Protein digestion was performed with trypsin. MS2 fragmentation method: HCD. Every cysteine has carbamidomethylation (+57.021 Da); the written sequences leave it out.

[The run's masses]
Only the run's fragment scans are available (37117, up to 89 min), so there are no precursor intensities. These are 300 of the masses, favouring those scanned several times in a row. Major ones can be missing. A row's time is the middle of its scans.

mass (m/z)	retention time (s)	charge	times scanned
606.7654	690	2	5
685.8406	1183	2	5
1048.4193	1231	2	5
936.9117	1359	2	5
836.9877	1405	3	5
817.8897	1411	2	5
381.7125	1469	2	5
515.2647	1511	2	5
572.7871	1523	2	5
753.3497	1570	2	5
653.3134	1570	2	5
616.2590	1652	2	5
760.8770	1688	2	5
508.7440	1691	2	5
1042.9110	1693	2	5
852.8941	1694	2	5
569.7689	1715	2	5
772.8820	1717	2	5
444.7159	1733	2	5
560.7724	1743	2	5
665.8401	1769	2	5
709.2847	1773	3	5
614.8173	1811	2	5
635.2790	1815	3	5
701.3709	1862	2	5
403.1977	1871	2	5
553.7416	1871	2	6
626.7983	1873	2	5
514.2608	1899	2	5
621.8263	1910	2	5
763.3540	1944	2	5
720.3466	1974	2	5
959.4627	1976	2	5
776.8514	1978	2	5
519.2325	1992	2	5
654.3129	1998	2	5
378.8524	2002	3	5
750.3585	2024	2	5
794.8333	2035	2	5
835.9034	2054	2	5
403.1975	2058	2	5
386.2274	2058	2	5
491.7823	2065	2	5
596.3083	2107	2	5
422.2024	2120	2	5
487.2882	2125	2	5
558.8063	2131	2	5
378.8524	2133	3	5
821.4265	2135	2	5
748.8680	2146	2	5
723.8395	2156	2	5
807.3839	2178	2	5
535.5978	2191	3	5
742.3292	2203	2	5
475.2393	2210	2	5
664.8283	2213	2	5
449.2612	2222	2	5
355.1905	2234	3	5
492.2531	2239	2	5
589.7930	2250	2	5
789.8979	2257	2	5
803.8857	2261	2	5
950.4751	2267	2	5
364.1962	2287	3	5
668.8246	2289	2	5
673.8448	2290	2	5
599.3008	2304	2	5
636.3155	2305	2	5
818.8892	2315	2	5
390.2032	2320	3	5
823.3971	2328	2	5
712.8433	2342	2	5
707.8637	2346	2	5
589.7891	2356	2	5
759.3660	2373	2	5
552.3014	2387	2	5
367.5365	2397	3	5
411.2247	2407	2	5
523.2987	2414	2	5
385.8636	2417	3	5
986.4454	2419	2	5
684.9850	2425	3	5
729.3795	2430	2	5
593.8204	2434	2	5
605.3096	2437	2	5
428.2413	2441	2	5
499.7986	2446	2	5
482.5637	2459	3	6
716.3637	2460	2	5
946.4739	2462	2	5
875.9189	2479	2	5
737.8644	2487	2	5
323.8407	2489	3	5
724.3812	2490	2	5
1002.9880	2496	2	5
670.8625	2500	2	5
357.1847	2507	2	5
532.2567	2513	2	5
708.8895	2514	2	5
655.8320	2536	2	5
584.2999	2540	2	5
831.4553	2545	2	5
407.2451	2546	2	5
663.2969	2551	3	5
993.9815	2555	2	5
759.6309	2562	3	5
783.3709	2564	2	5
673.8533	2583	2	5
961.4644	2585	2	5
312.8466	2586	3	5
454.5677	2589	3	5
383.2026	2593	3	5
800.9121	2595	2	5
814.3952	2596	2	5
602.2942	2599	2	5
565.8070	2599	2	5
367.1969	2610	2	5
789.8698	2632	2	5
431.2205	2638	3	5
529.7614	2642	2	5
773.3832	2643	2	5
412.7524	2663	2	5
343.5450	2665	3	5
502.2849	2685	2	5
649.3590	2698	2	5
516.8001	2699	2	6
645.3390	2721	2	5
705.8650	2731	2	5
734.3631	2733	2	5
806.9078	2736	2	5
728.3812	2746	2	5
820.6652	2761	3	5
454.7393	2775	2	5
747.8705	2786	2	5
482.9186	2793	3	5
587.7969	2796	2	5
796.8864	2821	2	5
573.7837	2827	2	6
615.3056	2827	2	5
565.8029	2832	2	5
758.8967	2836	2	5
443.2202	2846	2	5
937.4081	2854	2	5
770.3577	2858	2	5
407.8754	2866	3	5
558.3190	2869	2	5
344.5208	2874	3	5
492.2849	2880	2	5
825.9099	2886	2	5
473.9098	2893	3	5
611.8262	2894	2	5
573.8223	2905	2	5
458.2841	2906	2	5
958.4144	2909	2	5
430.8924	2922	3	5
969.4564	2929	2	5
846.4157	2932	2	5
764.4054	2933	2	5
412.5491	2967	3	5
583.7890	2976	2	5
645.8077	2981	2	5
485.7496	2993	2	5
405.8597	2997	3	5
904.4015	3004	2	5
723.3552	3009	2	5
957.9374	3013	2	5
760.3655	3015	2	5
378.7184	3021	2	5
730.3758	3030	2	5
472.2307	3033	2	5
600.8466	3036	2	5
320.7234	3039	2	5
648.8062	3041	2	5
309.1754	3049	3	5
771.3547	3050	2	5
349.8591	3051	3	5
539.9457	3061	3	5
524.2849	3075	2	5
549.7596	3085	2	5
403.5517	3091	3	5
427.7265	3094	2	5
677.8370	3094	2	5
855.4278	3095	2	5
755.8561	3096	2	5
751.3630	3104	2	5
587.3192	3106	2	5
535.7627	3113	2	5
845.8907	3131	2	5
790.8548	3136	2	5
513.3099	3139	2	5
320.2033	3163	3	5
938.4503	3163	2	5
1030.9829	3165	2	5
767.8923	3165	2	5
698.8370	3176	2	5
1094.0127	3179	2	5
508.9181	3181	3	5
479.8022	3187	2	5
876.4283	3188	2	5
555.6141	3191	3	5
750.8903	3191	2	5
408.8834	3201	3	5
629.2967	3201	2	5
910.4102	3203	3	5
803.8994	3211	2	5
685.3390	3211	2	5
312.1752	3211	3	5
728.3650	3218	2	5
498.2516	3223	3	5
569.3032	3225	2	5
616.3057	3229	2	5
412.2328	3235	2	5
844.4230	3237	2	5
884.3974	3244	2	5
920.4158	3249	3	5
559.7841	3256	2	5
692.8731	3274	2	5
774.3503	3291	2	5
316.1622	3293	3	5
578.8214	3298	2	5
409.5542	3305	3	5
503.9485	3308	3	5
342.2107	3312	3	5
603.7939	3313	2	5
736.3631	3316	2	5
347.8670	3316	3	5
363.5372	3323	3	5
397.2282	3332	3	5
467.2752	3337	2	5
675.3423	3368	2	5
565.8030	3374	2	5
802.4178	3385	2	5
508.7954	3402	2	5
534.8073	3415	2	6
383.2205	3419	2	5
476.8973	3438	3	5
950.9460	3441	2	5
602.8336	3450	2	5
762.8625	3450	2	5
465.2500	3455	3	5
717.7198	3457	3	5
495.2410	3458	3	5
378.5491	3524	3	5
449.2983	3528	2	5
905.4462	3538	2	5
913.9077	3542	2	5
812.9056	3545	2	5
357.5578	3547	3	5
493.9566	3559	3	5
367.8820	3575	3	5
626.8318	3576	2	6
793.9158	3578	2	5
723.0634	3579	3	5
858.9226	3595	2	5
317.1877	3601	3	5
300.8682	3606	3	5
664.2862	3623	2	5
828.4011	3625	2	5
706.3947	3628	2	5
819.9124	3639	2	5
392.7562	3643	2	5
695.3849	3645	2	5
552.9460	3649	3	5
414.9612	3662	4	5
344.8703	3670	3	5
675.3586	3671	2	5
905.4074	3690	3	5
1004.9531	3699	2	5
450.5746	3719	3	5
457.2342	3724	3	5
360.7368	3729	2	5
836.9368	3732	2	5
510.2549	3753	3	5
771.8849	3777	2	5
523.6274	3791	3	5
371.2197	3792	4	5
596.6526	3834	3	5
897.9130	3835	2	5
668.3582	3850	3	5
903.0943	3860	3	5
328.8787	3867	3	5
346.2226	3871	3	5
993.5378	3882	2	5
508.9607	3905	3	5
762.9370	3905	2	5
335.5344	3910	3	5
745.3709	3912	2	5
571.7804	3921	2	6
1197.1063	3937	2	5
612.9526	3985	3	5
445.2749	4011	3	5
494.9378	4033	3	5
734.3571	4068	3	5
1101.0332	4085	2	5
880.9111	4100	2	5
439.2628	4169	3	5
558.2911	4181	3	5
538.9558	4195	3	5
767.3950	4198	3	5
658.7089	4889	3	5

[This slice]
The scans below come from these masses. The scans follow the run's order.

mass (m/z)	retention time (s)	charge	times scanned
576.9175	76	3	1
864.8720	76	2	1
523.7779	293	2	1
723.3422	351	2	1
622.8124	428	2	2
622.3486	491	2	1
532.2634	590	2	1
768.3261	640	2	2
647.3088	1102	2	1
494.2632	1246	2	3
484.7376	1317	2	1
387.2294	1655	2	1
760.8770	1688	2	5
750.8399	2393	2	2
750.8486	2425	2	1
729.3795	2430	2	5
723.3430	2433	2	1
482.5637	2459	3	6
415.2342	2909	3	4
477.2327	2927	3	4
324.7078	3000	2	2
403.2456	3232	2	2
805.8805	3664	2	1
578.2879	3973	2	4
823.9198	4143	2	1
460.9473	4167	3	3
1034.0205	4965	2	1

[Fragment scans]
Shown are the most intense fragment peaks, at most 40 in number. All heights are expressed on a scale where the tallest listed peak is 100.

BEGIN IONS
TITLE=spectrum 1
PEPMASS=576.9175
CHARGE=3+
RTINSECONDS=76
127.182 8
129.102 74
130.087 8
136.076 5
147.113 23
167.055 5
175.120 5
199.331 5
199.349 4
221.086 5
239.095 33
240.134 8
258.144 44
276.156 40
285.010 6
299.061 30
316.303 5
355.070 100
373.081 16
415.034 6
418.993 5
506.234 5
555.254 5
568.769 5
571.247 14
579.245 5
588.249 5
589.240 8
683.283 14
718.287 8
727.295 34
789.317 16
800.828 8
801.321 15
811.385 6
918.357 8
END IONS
Top hit: KGCQDEAEKEYDEK
P(correct): 0.99
Fragment annotation: 129.102 [y1-H2O] | 130.087 [y1-NH3] | 136.076 [immonium Y] | 147.113 [y1] | 258.144 [y2-H2O] | 276.156 [y2] | 506.234 [y8(2+)] | 571.247 [precursor-NH3(3+)] | 579.245 [b10-H2O(2+)] | 588.249 [b10(2+)] | 589.240 [b5] | 683.283 [y5] | 718.287 [b6] | 727.295 [b12(2+)] | 789.317 [b7] | 800.828 [y13(2+)] | 811.385 [y6] | 918.357 [b8]

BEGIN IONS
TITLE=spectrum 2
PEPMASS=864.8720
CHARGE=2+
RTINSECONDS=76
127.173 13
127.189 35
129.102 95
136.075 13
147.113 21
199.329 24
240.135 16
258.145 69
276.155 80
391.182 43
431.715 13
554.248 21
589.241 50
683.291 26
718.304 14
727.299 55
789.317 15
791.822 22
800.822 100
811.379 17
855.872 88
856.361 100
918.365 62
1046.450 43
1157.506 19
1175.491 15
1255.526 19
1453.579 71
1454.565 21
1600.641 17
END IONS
Same neutral mass as scan 1, in a different charge state and at about the same time. Recurring here: that scan's b7, b8, b12(2+), y1, y2, y5, y6 and y13(2+).
Top hit: KGCQDEAEKEYDEK
P(correct): 0.99
Fragment annotation: 129.102 [y1-H2O] | 136.075 [immonium Y] | 147.113 [y1] | 258.145 [y2-H2O] | 276.155 [y2] | 391.182 [y3] | 554.248 [y4] | 589.241 [b5] | 683.291 [y5] | 718.304 [b12-H2O(2+)] | 727.299 [b12(2+)] | 789.317 [b7] | 791.822 [b13(2+)] | 800.822 [y13(2+)] | 811.379 [y6] | 855.872 [precursor-H2O(2+)] | 856.361 [precursor-NH3(2+)] | 918.365 [b8] | 1046.450 [b9] | 1157.506 [b10-H2O] | 1175.491 [b10] | 1255.526 [y10] | 1453.579 [b12] | 1600.641 [y13]

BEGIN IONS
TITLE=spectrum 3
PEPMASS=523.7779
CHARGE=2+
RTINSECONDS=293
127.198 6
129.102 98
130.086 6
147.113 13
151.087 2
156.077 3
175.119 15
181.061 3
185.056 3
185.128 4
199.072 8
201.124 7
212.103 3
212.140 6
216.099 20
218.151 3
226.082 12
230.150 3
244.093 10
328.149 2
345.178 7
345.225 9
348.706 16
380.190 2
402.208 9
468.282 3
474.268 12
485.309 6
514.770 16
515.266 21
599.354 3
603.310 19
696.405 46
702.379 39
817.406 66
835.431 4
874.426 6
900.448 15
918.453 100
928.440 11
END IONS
Top hit: KTDVEEAVR
P(correct): 0.99
Fragment annotation: 175.119 [y1] | 212.140 [b2-H2O] | 230.150 [b2] | 328.149 [b3-NH3] | 345.178 [b3] | 345.225 [y3] | 474.268 [y4] | 514.770 [precursor-H2O(2+)] | 515.266 [precursor-NH3(2+)] | 603.310 [y5] | 702.379 [y6] | 817.406 [y7] | 900.448 [y8-H2O] | 918.453 [y8]

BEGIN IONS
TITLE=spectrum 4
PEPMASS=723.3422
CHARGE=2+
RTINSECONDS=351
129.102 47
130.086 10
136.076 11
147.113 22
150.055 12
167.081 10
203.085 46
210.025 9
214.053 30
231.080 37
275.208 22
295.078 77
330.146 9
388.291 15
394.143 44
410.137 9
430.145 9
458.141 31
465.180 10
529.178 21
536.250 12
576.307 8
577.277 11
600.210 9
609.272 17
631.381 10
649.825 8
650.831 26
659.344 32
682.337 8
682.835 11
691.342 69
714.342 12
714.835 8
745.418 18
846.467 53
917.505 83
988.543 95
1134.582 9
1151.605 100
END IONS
Top hit: M[+15.9949]M[+15.9949]YAATNNELKK
P(correct): 0.99
Fragment annotation: 129.102 [y1-H2O] | 130.086 [y1-NH3] | 136.076 [immonium Y] | 147.113 [y1] | 231.080 [b2-CH4SO] | 275.208 [y2] | 295.078 [b2] | 388.291 [y3] | 394.143 [b3-CH4SO] | 430.145 [a3] | 458.141 [b3] | 465.180 [b4-CH4SO] | 529.178 [b4] | 576.307 [y10(2+)] | 600.210 [b5] | 631.381 [y5] | 649.825 [y11(2+)] | 691.342 [precursor-CH4SO(2+)] | 714.342 [precursor-H2O(2+)] | 714.835 [precursor-NH3(2+)] | 745.418 [y6] | 846.467 [y7] | 917.505 [y8] | 988.543 [y9] | 1134.582 [y10-NH3] | 1151.605 [y10]

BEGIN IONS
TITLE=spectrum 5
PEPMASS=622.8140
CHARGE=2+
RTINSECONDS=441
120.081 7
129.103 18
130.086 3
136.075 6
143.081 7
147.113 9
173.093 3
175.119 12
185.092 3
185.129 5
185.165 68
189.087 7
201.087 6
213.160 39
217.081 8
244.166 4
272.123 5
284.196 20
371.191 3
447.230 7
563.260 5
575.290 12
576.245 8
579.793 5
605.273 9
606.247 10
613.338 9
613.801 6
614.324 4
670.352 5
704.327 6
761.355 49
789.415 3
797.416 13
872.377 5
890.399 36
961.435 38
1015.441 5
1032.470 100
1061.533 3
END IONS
Top hit: VIAAEGEQNASR
P(correct): 0.99
Fragment annotation: 143.081 [int. AA] | 173.093 [int. AE-CO] | 175.119 [y1] | 185.129 [int. IA] | 185.165 [a2] | 201.087 [int. AE] | 213.160 [b2] | 272.123 [int. AAE] | 284.196 [b3] | 447.230 [y4] | 575.290 [y5] | 704.327 [y6] | 761.355 [y7] | 872.377 [y8-H2O] | 890.399 [y8] | 961.435 [y9] | 1015.441 [y10-NH3] | 1032.470 [y10]

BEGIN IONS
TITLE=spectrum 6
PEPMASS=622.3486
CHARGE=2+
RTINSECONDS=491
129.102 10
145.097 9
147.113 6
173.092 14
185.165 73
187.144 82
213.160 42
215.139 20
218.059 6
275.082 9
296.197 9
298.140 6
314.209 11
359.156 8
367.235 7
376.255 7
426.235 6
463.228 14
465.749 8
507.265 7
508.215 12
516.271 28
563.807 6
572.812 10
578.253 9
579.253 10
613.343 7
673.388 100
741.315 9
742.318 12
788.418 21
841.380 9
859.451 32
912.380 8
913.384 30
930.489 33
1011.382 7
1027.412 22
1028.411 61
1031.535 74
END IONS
Top hit: VLTAADPAEKTK
P(correct): 0.99
Fragment annotation: 129.102 [y1-H2O] | 145.097 [int. TA-CO] | 147.113 [y1] | 173.092 [int. TA] | 185.165 [a2] | 213.160 [b2] | 296.197 [b3-H2O] | 298.140 [int. PAE] | 314.209 [b3] | 359.156 [int. TAAD] | 367.235 [b4-H2O] | 376.255 [y3] | 426.235 [int. PAEK] | 465.749 [y9(2+)] | 507.265 [y10-H2O(2+)] | 516.271 [y10(2+)] | 563.807 [y11-H2O(2+)] | 572.812 [y11(2+)] | 613.343 [precursor-H2O(2+)] | 673.388 [y6] | 788.418 [y7] | 859.451 [y8] | 930.489 [y9] | 1031.535 [y10]
Another precursor seems to contribute: TLDGNYDSNSR/2 at m/z 621.27, with 215.139 [b2] | 463.228 [y4] | 578.253 [y5] | 741.315 [y6] | 912.380 [y8] | 1027.412 [y9]

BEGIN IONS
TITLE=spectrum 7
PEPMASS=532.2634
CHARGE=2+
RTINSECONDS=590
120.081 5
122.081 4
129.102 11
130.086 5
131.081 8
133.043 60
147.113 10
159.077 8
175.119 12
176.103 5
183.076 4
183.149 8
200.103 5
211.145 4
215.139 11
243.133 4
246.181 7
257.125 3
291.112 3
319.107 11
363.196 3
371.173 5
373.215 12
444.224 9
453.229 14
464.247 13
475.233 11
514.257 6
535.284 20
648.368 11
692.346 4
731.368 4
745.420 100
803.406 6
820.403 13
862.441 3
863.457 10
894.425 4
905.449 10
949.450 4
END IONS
Top hit: SACPLATTSR
P(correct): 0.99
Fragment annotation: 131.081 [a2] | 133.043 [immonium C(cam)] | 159.077 [b2] | 175.119 [y1] | 183.149 [int. PL-CO] | 211.145 [int. PL] | 291.112 [a3] | 319.107 [b3] | 363.196 [y3] | 371.173 [int. CPL] | 373.215 [y7(2+)] | 444.224 [y8-H2O(2+)] | 453.229 [y8(2+)] | 464.247 [y4] | 535.284 [y5] | 648.368 [y6] | 745.420 [y7] | 905.449 [y8]

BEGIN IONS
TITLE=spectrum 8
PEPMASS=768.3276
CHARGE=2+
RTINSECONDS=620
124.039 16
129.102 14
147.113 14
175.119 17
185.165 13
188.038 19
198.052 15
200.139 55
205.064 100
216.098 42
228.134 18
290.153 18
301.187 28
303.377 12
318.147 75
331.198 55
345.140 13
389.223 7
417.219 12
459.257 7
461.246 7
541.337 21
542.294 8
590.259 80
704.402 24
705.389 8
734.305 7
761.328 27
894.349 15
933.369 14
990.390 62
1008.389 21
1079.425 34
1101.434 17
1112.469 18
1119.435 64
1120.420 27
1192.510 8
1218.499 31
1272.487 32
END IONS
Top hit: GM[+15.9949]IVEGGDGNPGCEK
P(correct): 0.99
Fragment annotation: 129.102 [y1-H2O] | 147.113 [y1] | 205.064 [b2] | 290.153 [a3] | 318.147 [b3] | 389.223 [a4] | 417.219 [b4] | 590.259 [y5] | 761.328 [y7] | 933.369 [y9] | 990.390 [y10] | 1101.434 [y11-H2O] | 1119.435 [y11] | 1218.499 [y12]

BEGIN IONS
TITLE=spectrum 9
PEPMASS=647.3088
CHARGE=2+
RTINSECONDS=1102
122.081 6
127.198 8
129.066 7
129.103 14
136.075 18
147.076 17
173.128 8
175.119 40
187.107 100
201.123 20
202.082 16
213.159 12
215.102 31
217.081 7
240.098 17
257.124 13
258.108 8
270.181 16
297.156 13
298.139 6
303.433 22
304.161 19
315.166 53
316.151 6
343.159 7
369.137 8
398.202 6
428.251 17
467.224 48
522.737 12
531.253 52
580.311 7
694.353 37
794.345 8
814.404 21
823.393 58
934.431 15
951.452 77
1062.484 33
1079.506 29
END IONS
Top hit: DVQQENIYER
P(correct): 0.99
Fragment annotation: 136.075 [immonium Y] | 175.119 [y1] | 187.107 [a2] | 215.102 [b2] | 240.098 [int. QE-H2O] | 257.124 [int. QQ] | 258.108 [int. QE] | 304.161 [y2] | 315.166 [a3] | 343.159 [b3] | 467.224 [y3] | 531.253 [y8-H2O(2+)] | 580.311 [y4] | 694.353 [y5] | 823.393 [y6] | 934.431 [y7-NH3] | 951.452 [y7] | 1062.484 [y8-NH3] | 1079.506 [y8]

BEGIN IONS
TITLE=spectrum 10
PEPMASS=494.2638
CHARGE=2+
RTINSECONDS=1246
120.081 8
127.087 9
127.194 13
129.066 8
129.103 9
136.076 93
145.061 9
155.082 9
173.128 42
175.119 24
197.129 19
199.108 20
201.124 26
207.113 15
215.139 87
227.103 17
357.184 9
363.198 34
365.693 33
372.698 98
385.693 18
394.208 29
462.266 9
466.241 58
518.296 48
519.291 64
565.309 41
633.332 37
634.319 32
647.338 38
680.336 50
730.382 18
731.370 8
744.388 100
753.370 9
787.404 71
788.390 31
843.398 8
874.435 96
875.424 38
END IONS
Top hit: ISGPNGVTSR
P(correct): 0.99
Fragment annotation: 173.128 [a2] | 175.119 [y1] | 201.124 [b2] | 357.184 [y7-NH3(2+)] | 363.198 [y3] | 365.693 [y7(2+)] | 385.693 [y8-NH3(2+)] | 394.208 [y8(2+)] | 462.266 [y4] | 519.291 [y5] | 633.332 [y6] | 730.382 [y7] | 787.404 [y8] | 874.435 [y9]

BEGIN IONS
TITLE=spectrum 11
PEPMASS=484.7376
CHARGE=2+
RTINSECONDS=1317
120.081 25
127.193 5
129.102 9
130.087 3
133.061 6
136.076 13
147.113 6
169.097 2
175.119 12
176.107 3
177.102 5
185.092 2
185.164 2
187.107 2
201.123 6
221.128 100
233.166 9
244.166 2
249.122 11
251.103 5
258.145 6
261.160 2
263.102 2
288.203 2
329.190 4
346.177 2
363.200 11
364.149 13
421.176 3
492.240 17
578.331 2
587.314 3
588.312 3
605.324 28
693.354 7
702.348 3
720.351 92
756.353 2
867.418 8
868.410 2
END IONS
Top hit: TFDLETSR
P(correct): 0.99
Fragment annotation: 120.081 [immonium F] | 175.119 [y1] | 221.128 [a2] | 249.122 [b2] | 263.102 [int. FD] | 363.200 [y3] | 364.149 [b3] | 492.240 [y4] | 587.314 [y5-H2O] | 605.324 [y5] | 720.351 [y6] | 867.418 [y7]

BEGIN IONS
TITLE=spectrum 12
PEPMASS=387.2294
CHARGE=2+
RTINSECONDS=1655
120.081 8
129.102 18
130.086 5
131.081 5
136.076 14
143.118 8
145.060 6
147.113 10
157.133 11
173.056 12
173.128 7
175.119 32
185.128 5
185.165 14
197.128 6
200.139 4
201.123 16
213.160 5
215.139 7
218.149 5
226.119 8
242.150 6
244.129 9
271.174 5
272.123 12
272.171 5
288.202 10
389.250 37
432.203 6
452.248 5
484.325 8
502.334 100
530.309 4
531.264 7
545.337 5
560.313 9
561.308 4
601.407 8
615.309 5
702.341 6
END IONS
Top hit: DGVLTIR
P(correct): 0.80
Fragment annotation: 145.060 [a2] | 173.056 [b2] | 175.119 [y1] | 185.165 [int. VL-CO] | 197.128 [int. LT-H2O] | 213.160 [int. VL] | 215.139 [int. LT] | 244.129 [a3] | 271.174 [y2-NH3] | 272.123 [b3] | 288.202 [y2] | 389.250 [y3] | 484.325 [y4-H2O] | 502.334 [y4] | 601.407 [y5]

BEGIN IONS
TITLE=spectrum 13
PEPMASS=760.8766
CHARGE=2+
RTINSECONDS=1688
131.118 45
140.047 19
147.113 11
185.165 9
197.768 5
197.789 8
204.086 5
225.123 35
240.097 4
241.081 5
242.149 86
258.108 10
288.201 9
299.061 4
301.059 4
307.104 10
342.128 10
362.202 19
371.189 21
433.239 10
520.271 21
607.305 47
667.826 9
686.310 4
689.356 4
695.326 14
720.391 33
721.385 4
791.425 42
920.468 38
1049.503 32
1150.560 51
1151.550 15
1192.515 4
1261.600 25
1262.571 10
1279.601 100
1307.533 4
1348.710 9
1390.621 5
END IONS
Top hit: LQETEEALSSASQK
P(correct): 0.99
Fragment annotation: 147.113 [y1] | 225.123 [b2-NH3] | 240.097 [int. QE-H2O] | 242.149 [b2] | 258.108 [int. QE] | 362.202 [y3] | 371.189 [b3] | 433.239 [y4] | 520.271 [y5] | 607.305 [y6] | 695.326 [y13-H2O(2+)] | 720.391 [y7] | 791.425 [y8] | 920.468 [y9] | 1049.503 [y10] | 1150.560 [y11] | 1261.600 [y12-H2O] | 1262.571 [y12-NH3] | 1279.601 [y12] | 1390.621 [y13-NH3]

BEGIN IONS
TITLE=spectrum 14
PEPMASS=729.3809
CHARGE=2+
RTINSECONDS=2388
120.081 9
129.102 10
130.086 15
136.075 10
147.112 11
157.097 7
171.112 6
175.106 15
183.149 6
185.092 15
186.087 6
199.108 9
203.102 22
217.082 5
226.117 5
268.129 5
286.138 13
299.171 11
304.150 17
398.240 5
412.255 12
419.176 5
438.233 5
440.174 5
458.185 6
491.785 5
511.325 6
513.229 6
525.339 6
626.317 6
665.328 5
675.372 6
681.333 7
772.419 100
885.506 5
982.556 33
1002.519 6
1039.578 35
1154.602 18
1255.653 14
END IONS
Top hit: TTTDGPLPSQEALK
P(correct): 0.99
Fragment annotation: 129.102 [y1-H2O] | 130.086 [y1-NH3] | 147.112 [y1] | 175.106 [a2] | 185.092 [b2-H2O] | 203.102 [b2] | 217.082 [int. TD] | 286.138 [b3-H2O] | 304.150 [b3] | 419.176 [b4] | 458.185 [b5-H2O] | 491.785 [y9(2+)] | 513.229 [int. PSQEA] | 626.317 [int. PSQEAL] | 675.372 [y6] | 772.419 [y7] | 885.506 [y8] | 982.556 [y9] | 1039.578 [y10] | 1154.602 [y11] | 1255.653 [y12]

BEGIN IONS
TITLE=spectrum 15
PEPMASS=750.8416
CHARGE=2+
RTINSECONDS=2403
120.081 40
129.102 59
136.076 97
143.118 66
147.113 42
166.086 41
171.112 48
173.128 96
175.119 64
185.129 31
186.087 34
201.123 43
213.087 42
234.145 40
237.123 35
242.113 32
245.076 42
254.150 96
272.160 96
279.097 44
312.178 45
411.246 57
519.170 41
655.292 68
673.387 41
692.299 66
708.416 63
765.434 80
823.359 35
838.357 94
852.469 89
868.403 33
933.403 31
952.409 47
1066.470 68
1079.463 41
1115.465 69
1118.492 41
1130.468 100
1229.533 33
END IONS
Top hit: GLTVDM[+15.9949]NVYEESK
P(correct): 0.90
Fragment annotation: 129.102 [y1-H2O] | 136.076 [immonium Y] | 143.118 [a2] | 147.113 [y1] | 171.112 [b2] | 234.145 [y2] | 254.150 [b3-H2O] | 272.160 [b3] | 655.292 [y5] | 868.403 [y7] | 1066.470 [y9-CH4SO] | 1130.468 [y9] | 1229.533 [y10]

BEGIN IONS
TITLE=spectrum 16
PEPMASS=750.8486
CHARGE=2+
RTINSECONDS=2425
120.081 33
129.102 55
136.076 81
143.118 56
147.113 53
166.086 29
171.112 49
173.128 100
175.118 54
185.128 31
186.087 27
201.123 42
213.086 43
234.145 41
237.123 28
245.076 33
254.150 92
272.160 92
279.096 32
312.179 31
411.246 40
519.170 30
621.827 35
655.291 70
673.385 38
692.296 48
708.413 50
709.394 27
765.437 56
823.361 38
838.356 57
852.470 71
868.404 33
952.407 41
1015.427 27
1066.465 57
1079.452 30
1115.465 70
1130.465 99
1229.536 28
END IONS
Same precursor as scan 15 and at about the same time. Shared peaks include scan 15's b2, b3, y1, y2, y5, y7, y9 and y10.
Top hit: GLTVDM[+15.9949]NVYEESK
P(correct): 0.99
Fragment annotation: 129.102 [y1-H2O] | 136.076 [immonium Y] | 143.118 [a2] | 147.113 [y1] | 171.112 [b2] | 234.145 [y2] | 254.150 [b3-H2O] | 272.160 [b3] | 655.291 [y5] | 868.404 [y7] | 1066.465 [y9-CH4SO] | 1130.465 [y9] | 1229.536 [y10]

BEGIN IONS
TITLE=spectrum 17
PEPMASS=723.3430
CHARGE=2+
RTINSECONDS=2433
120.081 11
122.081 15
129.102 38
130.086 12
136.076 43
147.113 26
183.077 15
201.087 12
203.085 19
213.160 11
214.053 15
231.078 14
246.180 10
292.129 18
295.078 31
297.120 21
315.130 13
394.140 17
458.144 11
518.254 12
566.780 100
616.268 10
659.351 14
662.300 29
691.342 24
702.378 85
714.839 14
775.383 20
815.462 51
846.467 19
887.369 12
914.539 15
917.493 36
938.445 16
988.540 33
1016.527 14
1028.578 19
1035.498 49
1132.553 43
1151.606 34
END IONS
Same precursor as scan 4, but 35 min later. The peaks in common include that scan's b2, b3, y1, y7, y9 and y10.
Top hit: M[+15.9949]M[+15.9949]YAATNNELKK
P(correct): 0.90
Fragment annotation: 129.102 [y1-H2O] | 130.086 [y1-NH3] | 136.076 [immonium Y] | 147.113 [y1] | 231.078 [b2-CH4SO] | 295.078 [b2] | 394.140 [b3-CH4SO] | 458.144 [b3] | 691.342 [precursor-CH4SO(2+)] | 846.467 [y7] | 988.540 [y9] | 1151.606 [y10]
Another precursor seems to contribute: EANPPYIGDDEVK/2 at m/z 723.84, with 201.087 [b2] | 246.180 [y2] | 315.130 [b3] | 662.300 [y6] | 775.383 [y7] | 938.445 [y8] | 1035.498 [y9] | 1132.553 [y10]

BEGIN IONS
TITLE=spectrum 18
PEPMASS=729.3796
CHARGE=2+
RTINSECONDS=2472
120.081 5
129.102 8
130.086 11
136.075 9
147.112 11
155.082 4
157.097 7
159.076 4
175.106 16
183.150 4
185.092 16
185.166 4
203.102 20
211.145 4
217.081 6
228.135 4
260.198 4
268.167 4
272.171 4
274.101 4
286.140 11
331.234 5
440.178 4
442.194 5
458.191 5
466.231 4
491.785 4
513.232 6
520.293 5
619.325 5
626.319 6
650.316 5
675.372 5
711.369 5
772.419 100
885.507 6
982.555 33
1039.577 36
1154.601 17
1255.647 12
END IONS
The same precursor as scan 14. Shared peaks include scan 14's y6, y7, y8, y9, y9(2+), y10, y11 and y12.
Top hit: TTTDGPLPSQEALK
P(correct): 0.99
Fragment annotation: 129.102 [y1-H2O] | 130.086 [y1-NH3] | 147.112 [y1] | 155.082 [int. GP] | 175.106 [a2] | 183.150 [int. PL-CO] | 185.092 [b2-H2O] | 203.102 [b2] | 211.145 [int. PL] | 217.081 [int. TD] | 260.198 [y2] | 268.167 [int. GPL] | 274.101 [int. TDG] | 286.140 [b3-H2O] | 331.234 [y3] | 442.194 [int. PSQE] | 458.191 [b5-H2O] | 491.785 [y9(2+)] | 513.232 [int. PSQEA] | 520.293 [y10(2+)] | 619.325 [y12-H2O(2+)] | 675.372 [y6] | 772.419 [y7] | 885.507 [y8] | 982.555 [y9] | 1039.577 [y10] | 1154.601 [y11] | 1255.647 [y12]

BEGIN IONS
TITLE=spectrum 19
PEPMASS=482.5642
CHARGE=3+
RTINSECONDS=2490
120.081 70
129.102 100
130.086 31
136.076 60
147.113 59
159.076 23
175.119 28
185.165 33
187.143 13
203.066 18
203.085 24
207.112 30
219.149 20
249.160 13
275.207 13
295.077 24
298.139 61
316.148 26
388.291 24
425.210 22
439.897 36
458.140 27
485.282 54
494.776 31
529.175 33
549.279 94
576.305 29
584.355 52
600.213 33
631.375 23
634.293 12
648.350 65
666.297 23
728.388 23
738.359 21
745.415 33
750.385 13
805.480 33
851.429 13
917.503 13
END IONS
The same neutral mass as scan 17, in a different charge state. Shared peaks include scan 17's b2, b3 and y1.
Top hit: M[+15.9949]M[+15.9949]YAATNNELKK
P(correct): 0.99
Fragment annotation: 129.102 [y1-H2O] | 130.086 [y1-NH3] | 136.076 [immonium Y] | 147.113 [y1] | 275.207 [y2] | 295.077 [b2] | 388.291 [y3] | 458.140 [b3] | 494.776 [y9(2+)] | 529.175 [b4] | 576.305 [y10(2+)] | 600.213 [b5] | 631.375 [y5] | 728.388 [y6-NH3] | 745.415 [y6] | 917.503 [y8]

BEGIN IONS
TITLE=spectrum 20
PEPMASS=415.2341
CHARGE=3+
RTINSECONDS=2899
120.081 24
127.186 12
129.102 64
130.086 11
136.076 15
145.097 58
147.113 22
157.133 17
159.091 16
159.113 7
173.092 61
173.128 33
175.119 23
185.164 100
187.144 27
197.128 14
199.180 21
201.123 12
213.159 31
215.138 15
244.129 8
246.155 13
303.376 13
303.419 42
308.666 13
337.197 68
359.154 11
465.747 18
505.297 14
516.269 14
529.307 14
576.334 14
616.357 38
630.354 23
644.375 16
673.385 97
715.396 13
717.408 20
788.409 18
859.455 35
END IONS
Same neutral mass as scan 6, in a different charge state, but 40 min later. Shared peaks include scan 6's b2, y1, y6, y7, y8, y9(2+) and y10(2+).
Top hit: VLTAADPAEKTK
P(correct): 0.99
Fragment annotation: 129.102 [y1-H2O] | 130.086 [y1-NH3] | 145.097 [int. TA-CO] | 147.113 [y1] | 173.092 [int. TA] | 185.164 [a2] | 187.144 [int. LT-CO] | 197.128 [int. LT-H2O] | 213.159 [b2] | 215.138 [int. LT] | 244.129 [int. TAA] | 337.197 [y6(2+)] | 359.154 [int. TAAD] | 465.747 [y9(2+)] | 505.297 [y4] | 516.269 [y10(2+)] | 576.334 [y5] | 673.385 [y6] | 788.409 [y7] | 859.455 [y8]

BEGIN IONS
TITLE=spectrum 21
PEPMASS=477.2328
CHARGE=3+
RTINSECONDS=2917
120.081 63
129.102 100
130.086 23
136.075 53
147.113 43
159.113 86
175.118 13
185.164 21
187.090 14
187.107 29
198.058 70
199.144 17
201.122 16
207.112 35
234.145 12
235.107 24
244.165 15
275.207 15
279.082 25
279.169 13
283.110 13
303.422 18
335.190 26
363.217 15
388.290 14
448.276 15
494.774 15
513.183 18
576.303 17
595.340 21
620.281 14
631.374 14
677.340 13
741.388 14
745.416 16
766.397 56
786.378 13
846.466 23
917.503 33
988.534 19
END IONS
Relative to scan 4, the neutral mass is about 15.99 Da lighter. The peaks in common include scan 4's y2, y3, y5, y6, y7, y8, y9 and y10(2+). Shifted by that mass: that scan's b2 to 279.082, b4 to 513.183.
Top hit: M[+15.9949]MYAATNNELKK
P(correct): 0.60
Other possibilities: MM[+15.9949]YAATNNELKK - 0.40
Fragment annotation (best match): 129.102 [y1-H2O] | 130.086 [y1-NH3] | 136.075 [immonium Y] | 147.113 [y1] | 275.207 [y2] | 279.082 [b2] | 388.290 [y3] | 494.774 [y9(2+)] | 513.183 [b4] | 576.303 [y10(2+)] | 631.374 [y5] | 745.416 [y6] | 846.466 [y7] | 917.503 [y8] | 988.534 [y9]

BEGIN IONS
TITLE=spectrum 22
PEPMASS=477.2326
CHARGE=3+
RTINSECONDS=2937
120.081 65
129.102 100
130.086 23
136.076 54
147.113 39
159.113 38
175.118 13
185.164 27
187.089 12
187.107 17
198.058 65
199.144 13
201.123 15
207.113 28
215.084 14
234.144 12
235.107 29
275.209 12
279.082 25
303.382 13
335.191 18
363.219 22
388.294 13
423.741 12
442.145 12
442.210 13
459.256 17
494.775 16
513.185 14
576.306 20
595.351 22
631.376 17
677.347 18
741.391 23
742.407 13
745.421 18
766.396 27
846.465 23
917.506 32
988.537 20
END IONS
Relative to scan 4, this peptide measures about 15.99 Da lighter. The peaks in common include that scan's y2, y3, y5, y6, y7, y8, y9 and y10(2+). Moved by the same mass: scan 4's b2 to 279.082, b3 to 442.145, b4 to 513.185.
Top hit: M[+15.9949]MYAATNNELKK
P(correct): 0.65
Other possibilities: MM[+15.9949]YAATNNELKK - 0.30
Fragment annotation (best match): 129.102 [y1-H2O] | 130.086 [y1-NH3] | 136.076 [immonium Y] | 147.113 [y1] | 215.084 [b2-CH4SO] | 275.209 [y2] | 279.082 [b2] | 388.294 [y3] | 423.741 [y7(2+)] | 442.145 [b3] | 459.256 [y8(2+)] | 494.775 [y9(2+)] | 513.185 [b4] | 576.306 [y10(2+)] | 631.376 [y5] | 745.421 [y6] | 846.465 [y7] | 917.506 [y8] | 988.537 [y9]

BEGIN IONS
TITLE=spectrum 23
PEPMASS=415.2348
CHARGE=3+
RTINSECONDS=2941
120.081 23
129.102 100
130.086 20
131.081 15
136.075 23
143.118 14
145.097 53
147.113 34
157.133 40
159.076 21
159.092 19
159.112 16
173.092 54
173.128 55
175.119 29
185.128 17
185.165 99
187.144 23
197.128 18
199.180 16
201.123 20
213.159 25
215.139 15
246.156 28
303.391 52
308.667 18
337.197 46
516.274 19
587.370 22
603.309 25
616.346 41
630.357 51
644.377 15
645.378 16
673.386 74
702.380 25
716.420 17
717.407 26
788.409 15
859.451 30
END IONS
Same neutral mass as scan 6, in a different charge state, but 41 min later. The peaks in common include that scan's b2, y1, y6, y7, y8 and y10(2+).
Top hit: VLTAADPAEKTK
P(correct): 0.90
Fragment annotation: 129.102 [y1-H2O] | 130.086 [y1-NH3] | 147.113 [y1] | 185.165 [a2] | 213.159 [b2] | 337.197 [y6(2+)] | 516.274 [y10(2+)] | 673.386 [y6] | 788.409 [y7] | 859.451 [y8]

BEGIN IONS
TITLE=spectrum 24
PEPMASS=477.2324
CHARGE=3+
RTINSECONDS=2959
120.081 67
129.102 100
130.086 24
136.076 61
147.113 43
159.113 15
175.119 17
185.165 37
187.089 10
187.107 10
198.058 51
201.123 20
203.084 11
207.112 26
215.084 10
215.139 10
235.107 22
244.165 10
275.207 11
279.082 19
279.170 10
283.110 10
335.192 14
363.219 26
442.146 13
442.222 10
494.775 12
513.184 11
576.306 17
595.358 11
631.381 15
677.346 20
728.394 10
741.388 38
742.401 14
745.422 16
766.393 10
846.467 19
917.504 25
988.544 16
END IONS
Relative to scan 4, the neutral mass is about 15.99 Da lighter. Shared peaks include scan 4's y1, y2, y5, y6, y7, y8, y9 and y10(2+). Moved by the same mass: scan 4's b2 to 279.082, b3 to 442.146, b4 to 513.184.
Top hit: M[+15.9949]MYAATNNELKK
P(correct): 0.60
Other possibilities: MM[+15.9949]YAATNNELKK - 0.35
Fragment annotation (best match): 129.102 [y1-H2O] | 130.086 [y1-NH3] | 136.076 [immonium Y] | 147.113 [y1] | 215.084 [b2-CH4SO] | 275.207 [y2] | 279.082 [b2] | 442.146 [b3] | 494.775 [y9(2+)] | 513.184 [b4] | 576.306 [y10(2+)] | 631.381 [y5] | 728.394 [y6-NH3] | 745.422 [y6] | 846.467 [y7] | 917.504 [y8] | 988.544 [y9]

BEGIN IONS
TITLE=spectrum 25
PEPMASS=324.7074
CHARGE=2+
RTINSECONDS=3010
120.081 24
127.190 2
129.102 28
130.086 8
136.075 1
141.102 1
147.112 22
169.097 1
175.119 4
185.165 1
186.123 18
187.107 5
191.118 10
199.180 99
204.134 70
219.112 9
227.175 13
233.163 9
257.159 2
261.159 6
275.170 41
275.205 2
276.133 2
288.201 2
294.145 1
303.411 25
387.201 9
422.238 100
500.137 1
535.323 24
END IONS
Top hit: none found

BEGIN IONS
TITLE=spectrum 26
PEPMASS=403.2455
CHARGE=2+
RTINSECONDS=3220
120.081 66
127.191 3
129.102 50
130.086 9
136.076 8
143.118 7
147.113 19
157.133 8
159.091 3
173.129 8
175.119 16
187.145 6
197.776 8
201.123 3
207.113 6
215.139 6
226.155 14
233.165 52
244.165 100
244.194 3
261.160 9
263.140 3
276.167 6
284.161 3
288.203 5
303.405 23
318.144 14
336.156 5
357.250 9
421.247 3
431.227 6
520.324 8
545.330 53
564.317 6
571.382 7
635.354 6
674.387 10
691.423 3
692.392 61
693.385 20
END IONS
Top hit: IFSTLPK
P(correct): 0.98
Fragment annotation: 120.081 [immonium F] | 129.102 [y1-H2O] | 130.086 [y1-NH3] | 147.113 [y1] | 187.145 [int. TL-CO] | 215.139 [int. TL] | 226.155 [y2-H2O] | 233.165 [a2] | 244.165 [y2] | 261.160 [b2] | 318.144 [int. FST-H2O] | 336.156 [int. FST] | 357.250 [y3] | 431.227 [b4-H2O] | 545.330 [y5] | 674.387 [y6-H2O] | 692.392 [y6]

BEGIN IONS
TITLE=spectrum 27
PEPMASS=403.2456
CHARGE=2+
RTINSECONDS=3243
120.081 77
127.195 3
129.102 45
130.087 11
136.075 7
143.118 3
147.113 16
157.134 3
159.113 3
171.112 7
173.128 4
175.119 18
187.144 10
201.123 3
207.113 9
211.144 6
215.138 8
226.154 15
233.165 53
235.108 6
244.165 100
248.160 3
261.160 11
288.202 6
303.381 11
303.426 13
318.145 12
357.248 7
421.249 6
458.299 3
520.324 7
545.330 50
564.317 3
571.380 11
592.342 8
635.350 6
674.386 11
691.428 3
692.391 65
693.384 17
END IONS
Same precursor as scan 26 and at about the same time. The peaks in common include scan 26's b2, y1, y2, y3, y5 and y6.
Top hit: IFSTLPK
P(correct): 0.99
Fragment annotation: 120.081 [immonium F] | 129.102 [y1-H2O] | 130.087 [y1-NH3] | 147.113 [y1] | 187.144 [int. TL-CO] | 207.113 [int. FS-CO] | 211.144 [int. LP] | 215.138 [int. TL] | 226.154 [y2-H2O] | 233.165 [a2] | 235.108 [int. FS] | 244.165 [y2] | 261.160 [b2] | 357.248 [y3] | 458.299 [y4] | 545.330 [y5] | 674.386 [y6-H2O] | 692.391 [y6]

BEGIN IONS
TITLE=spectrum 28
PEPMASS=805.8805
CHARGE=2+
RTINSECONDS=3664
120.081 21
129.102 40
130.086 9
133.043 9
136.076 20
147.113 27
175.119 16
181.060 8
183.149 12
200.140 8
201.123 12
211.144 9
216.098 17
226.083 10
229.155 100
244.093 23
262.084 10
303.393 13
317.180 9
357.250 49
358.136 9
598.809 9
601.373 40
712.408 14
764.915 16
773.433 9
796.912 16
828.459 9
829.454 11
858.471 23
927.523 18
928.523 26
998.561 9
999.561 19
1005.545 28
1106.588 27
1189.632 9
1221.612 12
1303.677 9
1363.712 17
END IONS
Top hit: NENM[+15.9949]TFEQPFPLK
P(correct): 0.99
Fragment annotation: 120.081 [immonium F] | 129.102 [y1-H2O] | 130.086 [y1-NH3] | 147.113 [y1] | 216.098 [a2] | 226.083 [b2-H2O] | 244.093 [b2] | 357.250 [y3] | 358.136 [b3] | 601.373 [y5] | 712.408 [y6-NH3] | 858.471 [y7] | 1005.545 [y8] | 1106.588 [y9] | 1189.632 [y10-CH4SO]

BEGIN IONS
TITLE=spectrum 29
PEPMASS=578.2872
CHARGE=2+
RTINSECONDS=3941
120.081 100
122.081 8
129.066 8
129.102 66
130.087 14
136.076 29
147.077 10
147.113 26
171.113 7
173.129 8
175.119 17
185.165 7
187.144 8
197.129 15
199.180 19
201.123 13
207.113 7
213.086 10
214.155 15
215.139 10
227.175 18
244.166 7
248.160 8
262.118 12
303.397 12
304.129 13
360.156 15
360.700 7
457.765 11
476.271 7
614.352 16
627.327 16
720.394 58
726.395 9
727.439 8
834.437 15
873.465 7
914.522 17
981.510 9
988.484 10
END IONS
Top hit: SSFNPFDLTK
P(correct): 0.99
Fragment annotation: 120.081 [immonium F] | 129.102 [y1-H2O] | 130.087 [y1-NH3] | 147.077 [a2] | 147.113 [y1] | 248.160 [y2] | 304.129 [b3-H2O] | 360.156 [int. PFD] | 360.700 [y6(2+)] | 476.271 [y4] | 720.394 [y6] | 834.437 [y7] | 981.510 [y8]

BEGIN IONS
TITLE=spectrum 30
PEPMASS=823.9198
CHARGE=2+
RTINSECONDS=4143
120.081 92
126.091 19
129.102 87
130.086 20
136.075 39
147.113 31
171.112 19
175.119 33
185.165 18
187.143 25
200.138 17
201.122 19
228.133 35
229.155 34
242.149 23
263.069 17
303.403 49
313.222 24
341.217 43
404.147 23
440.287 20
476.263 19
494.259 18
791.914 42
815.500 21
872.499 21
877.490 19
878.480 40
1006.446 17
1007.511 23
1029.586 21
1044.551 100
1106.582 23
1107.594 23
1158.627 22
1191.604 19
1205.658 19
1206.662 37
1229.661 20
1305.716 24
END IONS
Top hit: GVNM[+15.9949]AEDVILEEIAK
P(correct): 0.90
Fragment annotation: 129.102 [a2] | 130.086 [y1-NH3] | 147.113 [y1] | 200.138 [y2-H2O] | 201.122 [y2-NH3] | 313.222 [y3-H2O] | 815.500 [y7] | 1029.586 [y9] | 1158.627 [y10] | 1229.661 [y11]

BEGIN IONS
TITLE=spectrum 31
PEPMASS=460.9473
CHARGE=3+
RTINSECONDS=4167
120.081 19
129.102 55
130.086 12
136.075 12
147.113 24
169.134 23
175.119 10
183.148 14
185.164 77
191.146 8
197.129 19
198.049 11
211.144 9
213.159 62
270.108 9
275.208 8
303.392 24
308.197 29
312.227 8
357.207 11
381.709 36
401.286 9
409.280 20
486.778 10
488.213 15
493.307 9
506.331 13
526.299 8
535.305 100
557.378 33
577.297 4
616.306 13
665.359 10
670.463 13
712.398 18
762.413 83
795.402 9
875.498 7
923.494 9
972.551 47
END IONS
Top hit: IVVPPLPGDAFKK
P(correct): 0.99
Fragment annotation: 120.081 [immonium F] | 129.102 [y1-H2O] | 130.086 [y1-NH3] | 147.113 [y1] | 169.134 [int. VP-CO] | 183.148 [int. PL-CO] | 185.164 [a2] | 197.129 [int. VP] | 211.144 [int. PL] | 213.159 [b2] | 270.108 [int. PGD] | 275.208 [y2] | 308.197 [int. PPL] | 312.227 [b3] | 357.207 [y10(3+)] | 381.709 [y7(2+)] | 409.280 [b4] | 486.778 [y9(2+)] | 488.213 [int. PGDAF] | 493.307 [y4] | 506.331 [b5] | 526.299 [y10-H2O(2+)] | 535.305 [y10(2+)] | 577.297 [int. PPLPGD] | 616.306 [int. PGDAFK] | 665.359 [y6] | 762.413 [y7] | 875.498 [y8] | 972.551 [y9]

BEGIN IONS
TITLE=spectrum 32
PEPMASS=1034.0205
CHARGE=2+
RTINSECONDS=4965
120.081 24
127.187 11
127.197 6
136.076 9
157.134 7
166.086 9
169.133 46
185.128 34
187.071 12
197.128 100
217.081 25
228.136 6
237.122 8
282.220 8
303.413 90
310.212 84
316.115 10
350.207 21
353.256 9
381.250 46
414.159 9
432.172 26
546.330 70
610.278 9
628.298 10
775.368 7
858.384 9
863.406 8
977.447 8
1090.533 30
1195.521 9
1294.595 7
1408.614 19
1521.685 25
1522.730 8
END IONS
Top hit: TDSQPVTESSYVNIPVIAF
P(correct): 0.99
Fragment annotation: 120.081 [immonium F] | 136.076 [immonium Y] | 166.086 [y1] | 217.081 [b2] | 237.122 [y2] | 310.212 [int. IPV] | 350.207 [y3] | 381.250 [int. PVIA] | 414.159 [b4-H2O] | 432.172 [b4] | 546.330 [y5] | 610.278 [b6-H2O] | 628.298 [b6] | 858.384 [b8] | 1195.521 [b11] | 1294.595 [b12] | 1408.614 [b13] | 1521.685 [b14]

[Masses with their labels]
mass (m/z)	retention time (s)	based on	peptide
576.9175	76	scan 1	KGCQDEAEKEYDEK
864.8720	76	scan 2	KGCQDEAEKEYDEK
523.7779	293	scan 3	KTDVEEAVR
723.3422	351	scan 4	M[+15.9949]M[+15.9949]YAATNNELKK
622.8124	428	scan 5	VIAAEGEQNASR
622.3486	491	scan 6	VLTAADPAEKTK
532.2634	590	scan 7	SACPLATTSR
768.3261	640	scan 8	GM[+15.9949]IVEGGDGNPGCEK
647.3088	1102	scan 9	DVQQENIYER
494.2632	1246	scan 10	ISGPNGVTSR
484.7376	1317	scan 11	TFDLETSR
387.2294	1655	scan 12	DGVLTIR (uncertain)
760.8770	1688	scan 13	LQETEEALSSASQK
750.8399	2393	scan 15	GLTVDM[+15.9949]NVYEESK
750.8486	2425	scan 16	GLTVDM[+15.9949]NVYEESK
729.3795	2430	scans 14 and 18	TTTDGPLPSQEALK
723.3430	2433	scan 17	M[+15.9949]M[+15.9949]YAATNNELKK
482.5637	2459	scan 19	M[+15.9949]M[+15.9949]YAATNNELKK
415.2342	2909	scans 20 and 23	VLTAADPAEKTK
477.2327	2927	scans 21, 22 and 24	M[+15.9949]MYAATNNELKK (site uncertain)
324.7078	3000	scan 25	not assigned
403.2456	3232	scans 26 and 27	IFSTLPK
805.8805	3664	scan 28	NENM[+15.9949]TFEQPFPLK
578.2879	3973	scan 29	SSFNPFDLTK
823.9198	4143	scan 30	GVNM[+15.9949]AEDVILEEIAK
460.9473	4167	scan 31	IVVPPLPGDAFKK
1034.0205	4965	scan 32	TDSQPVTESSYVNIPVIAF